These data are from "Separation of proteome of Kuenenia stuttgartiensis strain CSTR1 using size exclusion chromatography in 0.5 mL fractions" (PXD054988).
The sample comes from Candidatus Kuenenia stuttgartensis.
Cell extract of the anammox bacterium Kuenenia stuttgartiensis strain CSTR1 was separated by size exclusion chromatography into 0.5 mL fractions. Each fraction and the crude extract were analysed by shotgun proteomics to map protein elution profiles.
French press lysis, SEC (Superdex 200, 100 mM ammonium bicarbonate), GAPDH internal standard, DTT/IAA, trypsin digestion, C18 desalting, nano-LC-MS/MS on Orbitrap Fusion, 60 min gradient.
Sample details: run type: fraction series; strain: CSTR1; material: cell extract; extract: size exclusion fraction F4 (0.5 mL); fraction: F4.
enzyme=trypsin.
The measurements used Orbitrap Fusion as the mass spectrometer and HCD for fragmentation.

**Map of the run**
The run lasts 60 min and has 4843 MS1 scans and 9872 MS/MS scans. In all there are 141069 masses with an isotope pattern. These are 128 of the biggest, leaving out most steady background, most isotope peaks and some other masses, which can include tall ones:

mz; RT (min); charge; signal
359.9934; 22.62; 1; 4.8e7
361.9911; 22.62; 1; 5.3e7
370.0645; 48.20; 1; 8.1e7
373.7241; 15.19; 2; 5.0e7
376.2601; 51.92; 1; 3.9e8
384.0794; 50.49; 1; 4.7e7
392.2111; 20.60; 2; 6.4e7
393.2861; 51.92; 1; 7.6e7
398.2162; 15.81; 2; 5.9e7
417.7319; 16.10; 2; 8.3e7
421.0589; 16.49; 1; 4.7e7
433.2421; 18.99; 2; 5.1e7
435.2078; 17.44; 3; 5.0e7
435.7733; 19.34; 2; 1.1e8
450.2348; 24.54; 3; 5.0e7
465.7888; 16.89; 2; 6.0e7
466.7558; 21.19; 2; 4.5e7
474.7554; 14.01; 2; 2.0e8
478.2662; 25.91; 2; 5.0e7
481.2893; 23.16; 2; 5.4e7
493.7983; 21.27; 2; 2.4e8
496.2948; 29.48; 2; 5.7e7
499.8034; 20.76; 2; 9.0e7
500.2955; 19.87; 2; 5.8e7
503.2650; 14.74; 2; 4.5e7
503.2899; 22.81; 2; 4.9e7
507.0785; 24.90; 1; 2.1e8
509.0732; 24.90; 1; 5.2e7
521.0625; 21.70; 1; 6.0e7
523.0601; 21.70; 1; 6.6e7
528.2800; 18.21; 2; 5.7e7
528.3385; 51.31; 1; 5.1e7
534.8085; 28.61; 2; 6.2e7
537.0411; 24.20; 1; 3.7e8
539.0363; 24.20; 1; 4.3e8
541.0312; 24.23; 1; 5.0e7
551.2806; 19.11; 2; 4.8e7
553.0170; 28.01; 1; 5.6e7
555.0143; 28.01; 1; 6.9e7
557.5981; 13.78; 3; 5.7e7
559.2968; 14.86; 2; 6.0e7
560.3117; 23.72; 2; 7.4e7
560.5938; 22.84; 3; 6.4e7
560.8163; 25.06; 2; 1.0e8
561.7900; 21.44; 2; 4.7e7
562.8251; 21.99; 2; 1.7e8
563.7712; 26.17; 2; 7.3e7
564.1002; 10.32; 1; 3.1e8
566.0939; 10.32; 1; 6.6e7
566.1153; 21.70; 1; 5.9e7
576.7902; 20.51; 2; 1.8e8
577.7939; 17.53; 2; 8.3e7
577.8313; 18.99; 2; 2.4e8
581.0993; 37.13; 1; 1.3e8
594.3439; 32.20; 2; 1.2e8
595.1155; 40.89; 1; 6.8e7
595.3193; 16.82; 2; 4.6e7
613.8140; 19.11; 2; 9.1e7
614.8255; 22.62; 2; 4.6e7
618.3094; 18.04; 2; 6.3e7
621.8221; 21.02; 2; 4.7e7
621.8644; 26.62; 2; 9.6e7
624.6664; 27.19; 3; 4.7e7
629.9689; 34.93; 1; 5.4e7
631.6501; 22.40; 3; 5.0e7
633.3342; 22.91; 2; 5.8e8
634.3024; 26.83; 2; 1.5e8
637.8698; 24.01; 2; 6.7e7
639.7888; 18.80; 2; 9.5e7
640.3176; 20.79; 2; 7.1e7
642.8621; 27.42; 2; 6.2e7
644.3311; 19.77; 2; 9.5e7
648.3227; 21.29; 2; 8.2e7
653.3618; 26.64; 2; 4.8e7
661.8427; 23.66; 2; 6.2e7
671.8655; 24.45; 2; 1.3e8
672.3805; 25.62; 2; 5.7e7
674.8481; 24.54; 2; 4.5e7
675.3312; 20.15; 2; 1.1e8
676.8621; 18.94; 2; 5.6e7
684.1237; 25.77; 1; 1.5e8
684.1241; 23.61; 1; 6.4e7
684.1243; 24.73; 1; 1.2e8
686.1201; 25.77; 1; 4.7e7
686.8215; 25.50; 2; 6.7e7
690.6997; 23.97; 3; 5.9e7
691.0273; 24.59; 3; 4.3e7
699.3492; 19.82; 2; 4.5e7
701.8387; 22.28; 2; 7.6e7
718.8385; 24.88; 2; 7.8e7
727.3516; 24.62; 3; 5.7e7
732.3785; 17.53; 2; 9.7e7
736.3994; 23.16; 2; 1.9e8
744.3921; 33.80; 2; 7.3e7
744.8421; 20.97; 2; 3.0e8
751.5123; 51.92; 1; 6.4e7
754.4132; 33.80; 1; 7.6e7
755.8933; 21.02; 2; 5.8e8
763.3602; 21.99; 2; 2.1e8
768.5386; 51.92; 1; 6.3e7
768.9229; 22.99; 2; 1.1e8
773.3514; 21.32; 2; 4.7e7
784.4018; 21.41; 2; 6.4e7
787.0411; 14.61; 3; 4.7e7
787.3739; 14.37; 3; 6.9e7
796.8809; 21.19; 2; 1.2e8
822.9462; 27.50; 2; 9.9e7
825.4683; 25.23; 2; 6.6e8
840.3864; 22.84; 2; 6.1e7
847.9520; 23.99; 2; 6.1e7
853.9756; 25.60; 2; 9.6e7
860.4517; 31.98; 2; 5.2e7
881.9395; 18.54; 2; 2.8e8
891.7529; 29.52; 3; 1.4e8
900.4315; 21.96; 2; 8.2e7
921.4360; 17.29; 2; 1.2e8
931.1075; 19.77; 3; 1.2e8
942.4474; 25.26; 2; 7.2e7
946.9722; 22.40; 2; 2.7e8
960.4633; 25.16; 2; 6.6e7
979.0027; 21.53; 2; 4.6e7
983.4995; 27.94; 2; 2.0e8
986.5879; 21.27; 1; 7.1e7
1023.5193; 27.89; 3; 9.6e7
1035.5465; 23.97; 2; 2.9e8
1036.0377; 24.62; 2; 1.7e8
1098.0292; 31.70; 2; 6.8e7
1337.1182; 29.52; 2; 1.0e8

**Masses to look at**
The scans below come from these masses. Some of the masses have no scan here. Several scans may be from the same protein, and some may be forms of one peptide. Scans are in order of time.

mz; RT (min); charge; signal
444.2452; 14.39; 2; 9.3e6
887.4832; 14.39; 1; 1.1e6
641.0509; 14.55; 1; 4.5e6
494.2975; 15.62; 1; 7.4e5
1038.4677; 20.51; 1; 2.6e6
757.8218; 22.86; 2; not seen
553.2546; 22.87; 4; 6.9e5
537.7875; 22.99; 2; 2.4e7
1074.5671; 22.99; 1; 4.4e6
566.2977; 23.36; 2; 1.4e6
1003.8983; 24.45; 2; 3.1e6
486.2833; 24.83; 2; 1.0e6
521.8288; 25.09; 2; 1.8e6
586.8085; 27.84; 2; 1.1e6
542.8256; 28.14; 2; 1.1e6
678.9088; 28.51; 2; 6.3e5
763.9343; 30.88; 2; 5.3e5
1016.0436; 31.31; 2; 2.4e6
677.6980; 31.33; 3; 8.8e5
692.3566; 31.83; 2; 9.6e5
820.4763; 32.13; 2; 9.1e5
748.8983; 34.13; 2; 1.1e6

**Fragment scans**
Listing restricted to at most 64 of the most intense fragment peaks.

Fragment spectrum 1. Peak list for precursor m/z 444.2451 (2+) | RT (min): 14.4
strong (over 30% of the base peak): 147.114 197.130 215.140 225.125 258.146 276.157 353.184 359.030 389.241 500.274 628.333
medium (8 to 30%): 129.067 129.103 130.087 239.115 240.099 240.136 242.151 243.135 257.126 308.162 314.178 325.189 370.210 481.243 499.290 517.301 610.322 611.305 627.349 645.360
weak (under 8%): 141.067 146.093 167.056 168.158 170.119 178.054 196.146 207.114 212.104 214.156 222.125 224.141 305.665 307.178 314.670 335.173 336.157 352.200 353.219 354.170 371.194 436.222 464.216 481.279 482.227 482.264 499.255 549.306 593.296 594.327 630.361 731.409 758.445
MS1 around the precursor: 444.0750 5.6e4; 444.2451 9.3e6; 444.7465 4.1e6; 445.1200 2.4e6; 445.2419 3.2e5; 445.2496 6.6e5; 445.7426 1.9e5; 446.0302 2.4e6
Proposed peptides: {"ELQQIEK": "99%"}
Matched peaks: 147.114 y1 | 276.157 y2 | 389.241 y3 | 517.301 y4 | 645.360 y5 | 758.445 y6 | 243.135 b2 | 371.194 b3 | 499.255 b4 | 129.103 y1-H2O | 130.087 y1-NH3 | 258.146 y2-H2O | 499.290 y4-H2O | 500.274 y4-NH3 | 627.349 y5-H2O | 628.333 y5-NH3 | 314.178 y5-H2O++ | 314.670 y5-NH3++ | 225.125 b2-H2O | 353.184 b3-H2O | 354.170 b3-NH3 | 481.243 b4-H2O | 482.227 b4-NH3 | 594.327 b5-H2O | 215.140 a2 | 214.156 int. LQ-CO | 242.151 int. LQ | 257.126 int. QQ | 370.210 int. LQQ

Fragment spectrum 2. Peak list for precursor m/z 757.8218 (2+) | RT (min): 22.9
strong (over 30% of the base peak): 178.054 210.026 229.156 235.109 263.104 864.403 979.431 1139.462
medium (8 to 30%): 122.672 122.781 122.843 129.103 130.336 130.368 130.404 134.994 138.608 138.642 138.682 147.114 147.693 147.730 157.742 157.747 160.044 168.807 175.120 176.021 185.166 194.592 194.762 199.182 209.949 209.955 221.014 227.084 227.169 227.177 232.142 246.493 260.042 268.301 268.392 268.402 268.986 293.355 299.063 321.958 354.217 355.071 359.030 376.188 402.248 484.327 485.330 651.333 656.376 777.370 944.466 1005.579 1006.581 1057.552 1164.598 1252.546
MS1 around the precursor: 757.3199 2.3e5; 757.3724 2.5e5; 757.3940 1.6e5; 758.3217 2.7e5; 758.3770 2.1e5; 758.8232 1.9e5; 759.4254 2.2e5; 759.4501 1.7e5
Proposed peptides: {"DFIC[Carbamidomethyl]DSC[Carbamidomethyl]NTGLGR": "99%"}
Matched peaks: 175.120 y1 | 232.142 y2 | 402.248 y4 | 777.370 y7 | 864.403 y8 | 979.431 y9 | 1139.462 y10 | 1252.546 y11 | 263.104 b2 | 376.188 b3 | 235.109 a2

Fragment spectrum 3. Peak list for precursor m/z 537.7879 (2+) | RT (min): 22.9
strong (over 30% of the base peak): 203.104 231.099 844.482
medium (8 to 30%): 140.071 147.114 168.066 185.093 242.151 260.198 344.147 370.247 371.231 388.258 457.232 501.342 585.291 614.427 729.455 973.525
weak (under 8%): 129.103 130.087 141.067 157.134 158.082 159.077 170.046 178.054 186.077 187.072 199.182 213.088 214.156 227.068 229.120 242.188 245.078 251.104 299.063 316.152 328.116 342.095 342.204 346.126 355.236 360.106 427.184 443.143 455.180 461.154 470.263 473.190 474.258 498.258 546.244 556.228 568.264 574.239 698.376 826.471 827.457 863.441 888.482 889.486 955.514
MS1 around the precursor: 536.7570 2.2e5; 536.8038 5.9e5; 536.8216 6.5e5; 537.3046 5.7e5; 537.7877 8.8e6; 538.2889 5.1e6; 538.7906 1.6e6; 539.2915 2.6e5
Proposed peptides: {"TEDDLLQIK": "99%"}
Matched peaks: 147.114 y1 | 260.198 y2 | 388.258 y3 | 501.342 y4 | 614.427 y5 | 729.455 y6 | 844.482 y7 | 973.525 y8 | 231.099 b2 | 346.126 b3 | 461.154 b4 | 574.239 b5 | 129.103 y1-H2O | 130.087 y1-NH3 | 242.188 y2-H2O | 370.247 y3-H2O | 371.231 y3-NH3 | 826.471 y7-H2O | 827.457 y7-NH3 | 955.514 y8-H2O | 213.088 b2-H2O | 328.116 b3-H2O | 443.143 b4-H2O | 556.228 b5-H2O | 203.104 a2 | 546.244 a5 | 214.156 int. LQ-CO | 227.068 int. ED-H2O | 229.120 int. DL | 242.151 int. LQ | 245.078 int. ED | 342.095 int. EDD-H2O | 342.204 int. DLL | 344.147 int. DDL | 355.236 int. LLQ | 360.106 int. EDD | 457.232 int. DDLL | 470.263 int. DLLQ | 473.190 int. EDDL

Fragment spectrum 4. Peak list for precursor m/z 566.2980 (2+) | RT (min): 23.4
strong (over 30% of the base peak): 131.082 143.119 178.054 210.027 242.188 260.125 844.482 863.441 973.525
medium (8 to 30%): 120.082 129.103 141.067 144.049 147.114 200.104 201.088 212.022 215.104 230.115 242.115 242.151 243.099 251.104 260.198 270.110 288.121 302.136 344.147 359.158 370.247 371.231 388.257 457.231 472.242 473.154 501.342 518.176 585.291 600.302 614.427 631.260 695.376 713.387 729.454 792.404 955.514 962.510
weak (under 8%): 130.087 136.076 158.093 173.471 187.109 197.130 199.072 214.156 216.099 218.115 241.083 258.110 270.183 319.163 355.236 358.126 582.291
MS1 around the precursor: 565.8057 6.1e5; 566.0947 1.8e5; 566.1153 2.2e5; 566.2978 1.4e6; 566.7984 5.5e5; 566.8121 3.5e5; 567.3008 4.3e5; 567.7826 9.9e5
Against scan 3, the neutral mass is about 57.02 Da heavier. Shared peaks include scan 3's y1, y2, y3, y4, y5, y6, y7 and y8. Shifted by that mass: scan 3's b2 to 288.121, b4 to 518.176, b5 to 631.260.
Proposed peptides: {"[Carbamidomethyl]-TEDDLLQIK": "85%"}
Matched peaks: 147.114 y1 | 260.198 y2 | 388.257 y3 | 501.342 y4 | 614.427 y5 | 729.454 y6 | 844.482 y7 | 973.525 y8 | 288.121 b2 | 518.176 b4 | 631.260 b5 | 129.103 y1-H2O | 130.087 y1-NH3 | 242.188 y2-H2O | 370.247 y3-H2O | 371.231 y3-NH3 | 955.514 y8-H2O | 270.110 b2-H2O | 131.082 a1 | 260.125 a2 | 214.156 int. LQ-CO | 242.151 int. LQ | 344.147 int. DDL | 355.236 int. LLQ | 457.231 int. DDLL

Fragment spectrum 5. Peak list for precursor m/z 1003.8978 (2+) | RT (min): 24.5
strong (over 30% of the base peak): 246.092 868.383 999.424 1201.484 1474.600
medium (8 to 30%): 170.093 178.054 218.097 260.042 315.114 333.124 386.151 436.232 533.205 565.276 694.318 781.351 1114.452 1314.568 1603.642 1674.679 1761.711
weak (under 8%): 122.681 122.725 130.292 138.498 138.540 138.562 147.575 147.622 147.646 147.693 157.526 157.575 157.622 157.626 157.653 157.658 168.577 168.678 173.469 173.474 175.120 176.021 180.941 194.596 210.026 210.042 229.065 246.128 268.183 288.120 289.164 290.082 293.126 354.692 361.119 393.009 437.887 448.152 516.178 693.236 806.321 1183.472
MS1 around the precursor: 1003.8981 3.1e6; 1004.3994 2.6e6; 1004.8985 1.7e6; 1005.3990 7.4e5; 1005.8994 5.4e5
Proposed peptides: {"NMSAEC[Carbamidomethyl]ISDMSSEEFNR": "99%"}
Matched peaks: 175.120 y1 | 289.164 y2 | 436.232 y3 | 565.276 y4 | 694.318 y5 | 781.351 y6 | 868.383 y7 | 999.424 y8 | 1114.452 y9 | 1201.484 y10 | 1314.568 y11 | 1474.600 y12 | 1603.642 y13 | 1674.679 y14 | 1761.711 y15 | 246.092 b2 | 333.124 b3 | 533.205 b5 | 693.236 b6 | 806.321 b7 | 1183.472 y10-H2O | 229.065 b2-NH3 | 315.114 b3-H2O | 386.151 b4-H2O | 516.178 b5-NH3 | 218.097 a2 | 288.120 int. SAE | 290.082 int. EC[Carbamidomethyl] | 361.119 int. AEC[Carbamidomethyl] | 448.152 int. SAEC[Carbamidomethyl]

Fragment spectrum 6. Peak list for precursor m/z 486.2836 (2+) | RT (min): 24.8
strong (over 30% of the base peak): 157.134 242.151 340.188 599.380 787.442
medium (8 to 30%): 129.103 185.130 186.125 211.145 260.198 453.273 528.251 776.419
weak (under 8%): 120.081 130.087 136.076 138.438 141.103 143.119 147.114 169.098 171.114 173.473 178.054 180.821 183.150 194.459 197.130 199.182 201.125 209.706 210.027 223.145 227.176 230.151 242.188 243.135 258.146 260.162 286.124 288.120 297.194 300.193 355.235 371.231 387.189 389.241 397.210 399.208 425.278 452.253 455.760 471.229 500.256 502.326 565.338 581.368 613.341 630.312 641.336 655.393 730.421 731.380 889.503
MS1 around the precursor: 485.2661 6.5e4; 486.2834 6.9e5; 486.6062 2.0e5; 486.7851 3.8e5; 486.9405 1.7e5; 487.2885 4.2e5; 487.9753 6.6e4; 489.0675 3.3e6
Proposed peptides: {"AIGMPLEIK": "99%"}
Matched peaks: 147.114 y1 | 260.198 y2 | 389.241 y3 | 502.326 y4 | 599.380 y5 | 300.193 y5++ | 730.421 y6 | 787.442 y7 | 185.130 b2 | 242.151 b3 | 129.103 y1-H2O | 130.087 y1-NH3 | 242.188 y2-H2O | 371.231 y3-H2O | 581.368 y5-H2O | 157.134 a2 | 143.119 int. IG-CO | 171.114 int. IG | 183.150 int. PL-CO | 211.145 int. PL | 243.135 int. LE | 286.124 int. GMP | 340.188 int. PLE | 399.208 int. IGMP | 453.273 int. PLEI | 471.229 int. MPLE

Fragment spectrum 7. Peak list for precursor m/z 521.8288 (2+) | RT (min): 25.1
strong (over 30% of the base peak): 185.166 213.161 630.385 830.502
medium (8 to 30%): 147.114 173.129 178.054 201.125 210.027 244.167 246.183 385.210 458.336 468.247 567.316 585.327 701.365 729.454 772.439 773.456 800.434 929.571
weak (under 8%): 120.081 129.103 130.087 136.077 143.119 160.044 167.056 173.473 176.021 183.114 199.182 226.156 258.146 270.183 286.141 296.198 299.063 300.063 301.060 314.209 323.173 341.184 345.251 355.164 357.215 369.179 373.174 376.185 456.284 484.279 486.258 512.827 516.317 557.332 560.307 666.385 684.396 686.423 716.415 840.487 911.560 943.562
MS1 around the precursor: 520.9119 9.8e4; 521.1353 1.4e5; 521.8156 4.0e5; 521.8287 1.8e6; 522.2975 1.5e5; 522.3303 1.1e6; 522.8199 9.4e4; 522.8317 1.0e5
Proposed peptides: {"IVTVGDLVVK": "99%"}
Matched peaks: 147.114 y1 | 246.183 y2 | 345.251 y3 | 458.336 y4 | 630.385 y6 | 729.454 y7 | 830.502 y8 | 929.571 y9 | 213.161 b2 | 314.209 b3 | 585.327 b6 | 129.103 y1-H2O | 130.087 y1-NH3 | 911.560 y9-H2O | 456.284 y9-H2O++ | 296.198 b3-H2O | 567.316 b6-H2O | 185.166 a2 | 557.332 a6 | 512.827 precursor-H2O++ | 173.129 int. VT-CO | 183.114 int. VT-H2O | 201.125 int. VT | 258.146 int. TVG | 286.141 int. GDL | 357.215 int. VTVG | 373.174 int. TVGD | 385.210 int. VGDL

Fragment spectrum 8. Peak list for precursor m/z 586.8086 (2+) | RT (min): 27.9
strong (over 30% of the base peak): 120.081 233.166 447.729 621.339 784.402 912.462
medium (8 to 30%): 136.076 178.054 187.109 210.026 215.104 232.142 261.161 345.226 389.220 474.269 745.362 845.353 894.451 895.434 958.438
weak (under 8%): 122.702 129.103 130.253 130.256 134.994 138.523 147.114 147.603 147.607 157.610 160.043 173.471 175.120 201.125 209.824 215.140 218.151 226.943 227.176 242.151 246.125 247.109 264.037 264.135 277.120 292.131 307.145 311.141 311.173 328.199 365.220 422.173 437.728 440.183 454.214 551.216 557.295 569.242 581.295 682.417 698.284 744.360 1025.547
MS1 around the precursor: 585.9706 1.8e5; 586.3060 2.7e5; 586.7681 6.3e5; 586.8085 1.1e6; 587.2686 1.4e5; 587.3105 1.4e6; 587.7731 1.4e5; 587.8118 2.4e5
Proposed peptides: {"FIQYFEIGR": "99%"}
Matched peaks: 175.120 y1 | 232.142 y2 | 345.226 y3 | 474.269 y4 | 621.339 y5 | 311.173 y5++ | 784.402 y6 | 912.462 y7 | 1025.547 y8 | 261.161 b2 | 389.220 b3 | 328.199 y3-NH3 | 894.451 y7-H2O | 895.434 y7-NH3 | 447.729 y7-H2O++ | 233.166 a2 | 242.151 int. IQ | 264.135 int. QY-CO | 277.120 int. FE | 292.131 int. QY | 311.141 int. YF | 422.173 int. YFE-H2O | 440.183 int. YFE | 120.081 F immonium | 136.076 Y immonium

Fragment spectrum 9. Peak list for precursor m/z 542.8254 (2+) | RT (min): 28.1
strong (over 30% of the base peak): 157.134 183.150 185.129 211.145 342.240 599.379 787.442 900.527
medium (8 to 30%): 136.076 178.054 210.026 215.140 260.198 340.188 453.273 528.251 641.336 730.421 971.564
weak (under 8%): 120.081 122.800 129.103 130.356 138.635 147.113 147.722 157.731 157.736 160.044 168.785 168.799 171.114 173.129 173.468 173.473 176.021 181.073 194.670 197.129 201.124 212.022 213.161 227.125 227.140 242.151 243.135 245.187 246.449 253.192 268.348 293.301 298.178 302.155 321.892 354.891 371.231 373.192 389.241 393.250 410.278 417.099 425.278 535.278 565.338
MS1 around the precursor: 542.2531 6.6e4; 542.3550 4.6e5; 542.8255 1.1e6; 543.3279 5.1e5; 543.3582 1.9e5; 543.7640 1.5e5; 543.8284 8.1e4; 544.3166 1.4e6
Against scan 6, the neutral mass is about 113.08 Da heavier. Shared peaks include that scan's y1, y2, y3, y5, y6 and y7.
Proposed peptides: {"LAIGMPLEIK": "99%"}
Matched peaks: 147.113 y1 | 260.198 y2 | 389.241 y3 | 599.379 y5 | 730.421 y6 | 787.442 y7 | 900.527 y8 | 971.564 y9 | 185.129 b2 | 129.103 y1-H2O | 371.231 y3-H2O | 157.134 a2 | 171.114 int. IG | 183.150 int. PL-CO | 211.145 int. PL | 215.140 int. LE-CO | 242.151 int. AIG | 243.135 int. LE | 302.155 int. IGM | 340.188 int. PLE | 373.192 int. AIGM | 453.273 int. PLEI

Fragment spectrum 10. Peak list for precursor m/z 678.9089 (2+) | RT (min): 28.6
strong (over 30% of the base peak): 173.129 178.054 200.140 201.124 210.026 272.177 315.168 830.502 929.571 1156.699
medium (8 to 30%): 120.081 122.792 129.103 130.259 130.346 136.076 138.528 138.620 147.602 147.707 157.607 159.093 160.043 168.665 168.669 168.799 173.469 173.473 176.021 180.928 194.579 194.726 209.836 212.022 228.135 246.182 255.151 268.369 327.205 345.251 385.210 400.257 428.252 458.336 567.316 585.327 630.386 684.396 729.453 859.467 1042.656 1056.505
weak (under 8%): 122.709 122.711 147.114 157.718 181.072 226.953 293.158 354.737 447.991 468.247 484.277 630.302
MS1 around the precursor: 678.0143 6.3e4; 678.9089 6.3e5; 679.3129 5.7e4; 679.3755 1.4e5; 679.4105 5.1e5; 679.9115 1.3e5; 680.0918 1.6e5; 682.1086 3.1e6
Relative to scan 7, this peptide measures about 314.16 Da heavier. Shared peaks include scan 7's y1, y2, y3, y4, y6, y7, y8 and y9.
Proposed peptides: {"TVNIVTVGDLVVK": "99%"}
Matched peaks: 147.114 y1 | 246.182 y2 | 345.251 y3 | 458.336 y4 | 630.386 y6 | 729.453 y7 | 830.502 y8 | 929.571 y9 | 1042.656 y10 | 1156.699 y11 | 201.124 b2 | 315.168 b3 | 428.252 b4 | 129.103 y1-H2O | 173.129 a2 | 400.257 a4 | 200.140 int. NI-CO | 228.135 int. NI | 327.205 int. VNI | 385.210 int. VGDL

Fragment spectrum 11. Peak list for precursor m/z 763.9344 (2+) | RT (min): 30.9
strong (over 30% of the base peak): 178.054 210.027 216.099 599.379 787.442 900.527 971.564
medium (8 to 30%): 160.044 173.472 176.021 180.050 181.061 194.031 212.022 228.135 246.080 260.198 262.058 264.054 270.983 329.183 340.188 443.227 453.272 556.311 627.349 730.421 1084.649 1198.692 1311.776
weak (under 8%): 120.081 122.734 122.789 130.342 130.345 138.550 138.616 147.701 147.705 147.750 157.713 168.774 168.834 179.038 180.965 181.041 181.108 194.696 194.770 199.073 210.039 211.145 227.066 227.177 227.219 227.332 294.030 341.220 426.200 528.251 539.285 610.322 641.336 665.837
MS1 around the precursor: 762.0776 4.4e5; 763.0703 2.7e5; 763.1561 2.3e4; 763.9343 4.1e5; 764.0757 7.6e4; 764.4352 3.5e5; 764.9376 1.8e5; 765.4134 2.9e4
Compared with scan 9, the neutral mass is about 442.22 Da heavier. Shared peaks include that scan's y2, y5, y6, y7, y8 and y9. Moved by the same mass: scan 9's b2 to 627.349 (b6 here).
Proposed peptides: {"SQLNLAIGMPLEIK": "99%"}
Matched peaks: 260.198 y2 | 599.379 y5 | 730.421 y6 | 787.442 y7 | 900.527 y8 | 971.564 y9 | 1084.649 y10 | 1198.692 y11 | 1311.776 y12 | 216.099 b2 | 329.183 b3 | 443.227 b4 | 556.311 b5 | 627.349 b6 | 199.073 b2-NH3 | 426.200 b4-NH3 | 539.285 b5-NH3 | 610.322 b6-NH3 | 211.145 int. PL | 228.135 int. LN | 340.188 int. PLE | 341.220 int. LNL | 453.272 int. PLEI

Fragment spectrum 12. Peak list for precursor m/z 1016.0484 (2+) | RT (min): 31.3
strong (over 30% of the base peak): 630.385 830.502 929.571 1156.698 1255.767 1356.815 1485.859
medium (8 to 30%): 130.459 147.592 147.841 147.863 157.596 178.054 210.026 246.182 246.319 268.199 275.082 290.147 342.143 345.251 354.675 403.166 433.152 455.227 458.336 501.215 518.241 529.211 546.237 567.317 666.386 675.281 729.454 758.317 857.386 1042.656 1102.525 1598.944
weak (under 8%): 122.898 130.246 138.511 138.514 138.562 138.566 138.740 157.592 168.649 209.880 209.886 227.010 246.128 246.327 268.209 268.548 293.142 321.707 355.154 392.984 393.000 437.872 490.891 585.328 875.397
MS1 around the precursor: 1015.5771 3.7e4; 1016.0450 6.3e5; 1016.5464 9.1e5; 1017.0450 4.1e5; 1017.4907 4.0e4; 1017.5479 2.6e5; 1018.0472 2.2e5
Against scan 10, this peptide measures about 674.28 Da heavier. Recurring here: that scan's y3, y4, y6, y7, y8, y9, y10 and y11. Shifted by that mass: that scan's b2 to 875.397 (b8 here), b4 to 1102.525 (b10 here).
Proposed peptides: {"ASNC[Carbamidomethyl]LETVNIVTVGDLVVK": "90%"}
Matched peaks: 246.182 y2 | 345.251 y3 | 458.336 y4 | 630.385 y6 | 729.454 y7 | 830.502 y8 | 929.571 y9 | 1042.656 y10 | 1156.698 y11 | 1255.767 y12 | 1356.815 y13 | 1485.859 y14 | 1598.944 y15 | 433.152 b4 | 546.237 b5 | 675.281 b6 | 875.397 b8 | 1102.525 b10 | 529.211 b5-NH3 | 758.317 b7-H2O | 857.386 b8-H2O | 518.241 a5 | 275.082 int. NC[Carbamidomethyl] | 403.166 int. C[Carbamidomethyl]LE

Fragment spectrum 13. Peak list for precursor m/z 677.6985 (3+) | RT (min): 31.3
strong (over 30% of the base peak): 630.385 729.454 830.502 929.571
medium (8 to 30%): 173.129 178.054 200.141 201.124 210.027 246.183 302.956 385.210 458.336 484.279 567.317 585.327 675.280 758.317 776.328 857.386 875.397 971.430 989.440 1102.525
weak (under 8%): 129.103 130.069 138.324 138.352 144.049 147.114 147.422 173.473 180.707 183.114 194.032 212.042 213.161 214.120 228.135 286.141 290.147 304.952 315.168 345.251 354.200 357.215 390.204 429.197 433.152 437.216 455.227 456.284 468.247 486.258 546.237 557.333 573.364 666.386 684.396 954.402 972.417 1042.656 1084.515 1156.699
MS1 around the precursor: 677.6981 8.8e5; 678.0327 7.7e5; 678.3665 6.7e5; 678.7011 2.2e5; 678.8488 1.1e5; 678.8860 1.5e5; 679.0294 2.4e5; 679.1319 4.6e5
The same neutral mass as scan 12, in a different charge state and at about the same time. The peaks in common include that scan's y3, y4, y6, y7, y8, y9, y10 and y11.
Proposed peptides: {"ASNC[Carbamidomethyl]LETVNIVTVGDLVVK": "99%"}
Matched peaks: 147.114 y1 | 246.183 y2 | 345.251 y3 | 173.129 y3++ | 458.336 y4 | 573.364 y5 | 630.385 y6 | 729.454 y7 | 830.502 y8 | 929.571 y9 | 1042.656 y10 | 1156.699 y11 | 433.152 b4 | 546.237 b5 | 675.280 b6 | 776.328 b7 | 875.397 b8 | 989.440 b9 | 1102.525 b10 | 129.103 y1-H2O | 456.284 y9-H2O++ | 758.317 b7-H2O | 857.386 b8-H2O | 971.430 b9-H2O | 972.417 b9-NH3 | 1084.515 b10-H2O | 183.114 int. TV-H2O | 200.141 int. NI-CO | 201.124 int. TV | 213.161 int. IV | 214.120 int. VN | 228.135 int. NI | 286.141 int. GDL | 315.168 int. TVN | 357.215 int. VTVG | 385.210 int. VGDL

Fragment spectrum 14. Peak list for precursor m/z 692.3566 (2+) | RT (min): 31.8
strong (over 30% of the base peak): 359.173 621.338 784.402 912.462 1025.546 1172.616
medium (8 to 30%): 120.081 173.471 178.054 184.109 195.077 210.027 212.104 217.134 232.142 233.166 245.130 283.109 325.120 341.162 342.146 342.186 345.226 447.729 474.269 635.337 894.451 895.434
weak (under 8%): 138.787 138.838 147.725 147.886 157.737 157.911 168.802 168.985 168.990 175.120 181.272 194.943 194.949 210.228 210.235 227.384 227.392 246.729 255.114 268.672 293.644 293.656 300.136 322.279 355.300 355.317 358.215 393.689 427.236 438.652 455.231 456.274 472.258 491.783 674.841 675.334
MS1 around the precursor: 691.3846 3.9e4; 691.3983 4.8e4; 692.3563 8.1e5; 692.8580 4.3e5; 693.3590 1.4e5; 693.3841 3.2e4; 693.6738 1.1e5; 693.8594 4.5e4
Compared with scan 8, this peptide measures about 211.10 Da heavier. Shared peaks include that scan's y1, y2, y3, y4, y5, y6, y7 and y8. Shifted by that mass: that scan's b2 to 472.258 (b4 here).
Proposed peptides: {"NPFIQYFEIGR": "99%"}
Matched peaks: 175.120 y1 | 232.142 y2 | 345.226 y3 | 474.269 y4 | 621.338 y5 | 784.402 y6 | 912.462 y7 | 1025.546 y8 | 1172.616 y9 | 635.337 y10++ | 212.104 b2 | 359.173 b3 | 472.258 b4 | 894.451 y7-H2O | 895.434 y7-NH3 | 447.729 y7-H2O++ | 195.077 b2-NH3 | 341.162 b3-H2O | 342.146 b3-NH3 | 455.231 b4-NH3 | 184.109 a2 | 217.134 int. PF-CO | 245.130 int. PF | 358.215 int. PFI | 120.081 F immonium

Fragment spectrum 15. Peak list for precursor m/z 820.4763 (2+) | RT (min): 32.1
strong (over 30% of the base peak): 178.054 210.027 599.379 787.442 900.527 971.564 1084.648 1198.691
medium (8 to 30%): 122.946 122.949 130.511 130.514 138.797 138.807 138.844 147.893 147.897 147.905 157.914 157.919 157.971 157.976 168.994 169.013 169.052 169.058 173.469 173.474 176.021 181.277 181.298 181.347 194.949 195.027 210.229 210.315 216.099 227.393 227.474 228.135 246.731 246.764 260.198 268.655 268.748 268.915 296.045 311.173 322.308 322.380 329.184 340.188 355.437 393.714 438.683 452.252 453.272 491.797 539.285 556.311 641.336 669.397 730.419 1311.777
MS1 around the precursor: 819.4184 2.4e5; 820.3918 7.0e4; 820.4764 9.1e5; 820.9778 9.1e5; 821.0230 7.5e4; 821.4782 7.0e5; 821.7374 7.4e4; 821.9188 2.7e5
Compared with scan 11, this peptide measures about 113.08 Da heavier. Shared peaks include that scan's y5, y6, y7, y8, y9, y10, y11 and y12. Moved by the same mass: that scan's b2 to 329.184 (b3 here), b4 to 556.311 (b5 here), b5 to 669.397 (b6 here).
Proposed peptides: {"LSQLNLAIGMPLEIK": "99%"}
Matched peaks: 260.198 y2 | 599.379 y5 | 730.419 y6 | 787.442 y7 | 900.527 y8 | 971.564 y9 | 1084.648 y10 | 1198.691 y11 | 1311.777 y12 | 329.184 b3 | 556.311 b5 | 669.397 b6 | 311.173 b3-H2O | 539.285 b5-NH3 | 216.099 int. SQ | 228.135 int. LN | 340.188 int. PLE | 453.272 int. PLEI

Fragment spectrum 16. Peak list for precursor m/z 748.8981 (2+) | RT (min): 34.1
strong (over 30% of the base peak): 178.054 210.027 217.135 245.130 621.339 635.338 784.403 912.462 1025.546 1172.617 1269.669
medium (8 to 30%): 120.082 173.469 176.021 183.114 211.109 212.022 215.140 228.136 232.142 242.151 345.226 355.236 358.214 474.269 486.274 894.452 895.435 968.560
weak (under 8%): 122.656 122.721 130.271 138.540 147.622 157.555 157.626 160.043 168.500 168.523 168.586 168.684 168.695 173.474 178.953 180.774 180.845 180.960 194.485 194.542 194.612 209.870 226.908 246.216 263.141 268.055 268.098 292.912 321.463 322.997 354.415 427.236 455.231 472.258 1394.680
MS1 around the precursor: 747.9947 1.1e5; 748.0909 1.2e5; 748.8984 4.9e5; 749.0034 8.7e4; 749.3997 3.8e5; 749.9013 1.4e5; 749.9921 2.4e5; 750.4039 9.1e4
Against scan 14, this peptide measures about 113.08 Da heavier. Shared peaks include that scan's y3, y4, y5, y6, y7, y8, y9 and y10++. Moved by the same mass: that scan's b3 to 472.258 (b4 here).
Proposed peptides: {"LNPFIQYFEIGR": "99%"}
Matched peaks: 232.142 y2 | 345.226 y3 | 474.269 y4 | 621.339 y5 | 784.403 y6 | 912.462 y7 | 1025.546 y8 | 1172.617 y9 | 1269.669 y10 | 635.338 y10++ | 228.136 b2 | 472.258 b4 | 894.452 y7-H2O | 895.435 y7-NH3 | 211.109 b2-NH3 | 455.231 b4-NH3 | 217.135 int. PF-CO | 242.151 int. IQ | 245.130 int. PF | 358.214 int. PFI | 486.274 int. PFIQ | 120.082 F immonium

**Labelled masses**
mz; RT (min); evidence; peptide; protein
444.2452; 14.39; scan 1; ELQQIEK; rpoA
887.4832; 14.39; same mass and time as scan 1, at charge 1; ELQQIEK; rpoA
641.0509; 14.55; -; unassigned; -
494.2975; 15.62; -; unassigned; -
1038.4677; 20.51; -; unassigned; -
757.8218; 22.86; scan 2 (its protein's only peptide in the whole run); DFIC[Carbamidomethyl]DSC[Carbamidomethyl]NTGLGR; His-Me finger endonuclease beta4-alpha2 domain-containing protein (A0A6G7GKY5) (rests on one peptide)
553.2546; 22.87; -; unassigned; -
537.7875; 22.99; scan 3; TEDDLLQIK; rpoA
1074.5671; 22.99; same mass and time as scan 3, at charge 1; TEDDLLQIK; rpoA
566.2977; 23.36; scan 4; [Carbamidomethyl]-TEDDLLQIK; rpoA
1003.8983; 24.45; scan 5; NMSAEC[Carbamidomethyl]ISDMSSEEFNR; rpoA
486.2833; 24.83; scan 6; AIGMPLEIK; rpoA
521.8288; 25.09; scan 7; IVTVGDLVVK; rpoA
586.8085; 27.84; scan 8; FIQYFEIGR; rpoA
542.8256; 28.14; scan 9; LAIGMPLEIK; rpoA
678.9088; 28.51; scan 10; TVNIVTVGDLVVK; rpoA
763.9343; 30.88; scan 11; SQLNLAIGMPLEIK; rpoA
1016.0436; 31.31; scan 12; ASNC[Carbamidomethyl]LETVNIVTVGDLVVK; rpoA
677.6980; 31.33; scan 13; ASNC[Carbamidomethyl]LETVNIVTVGDLVVK; rpoA
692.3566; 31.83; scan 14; NPFIQYFEIGR; rpoA
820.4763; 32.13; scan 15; LSQLNLAIGMPLEIK; rpoA
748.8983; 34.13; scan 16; LNPFIQYFEIGR; rpoA

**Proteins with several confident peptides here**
- Scans 1, 3, 4, 5, 6, 7, 8, 9, 10, 11, 12, 13, 14, 15 and 16: 13 peptides of DNA-directed RNA polymerase subunit alpha (rpoA, Q1Q168, Kuenenia stuttgartiensis). These scans cover residues 226-261, 276-303 and 317-331 of its 338 residues.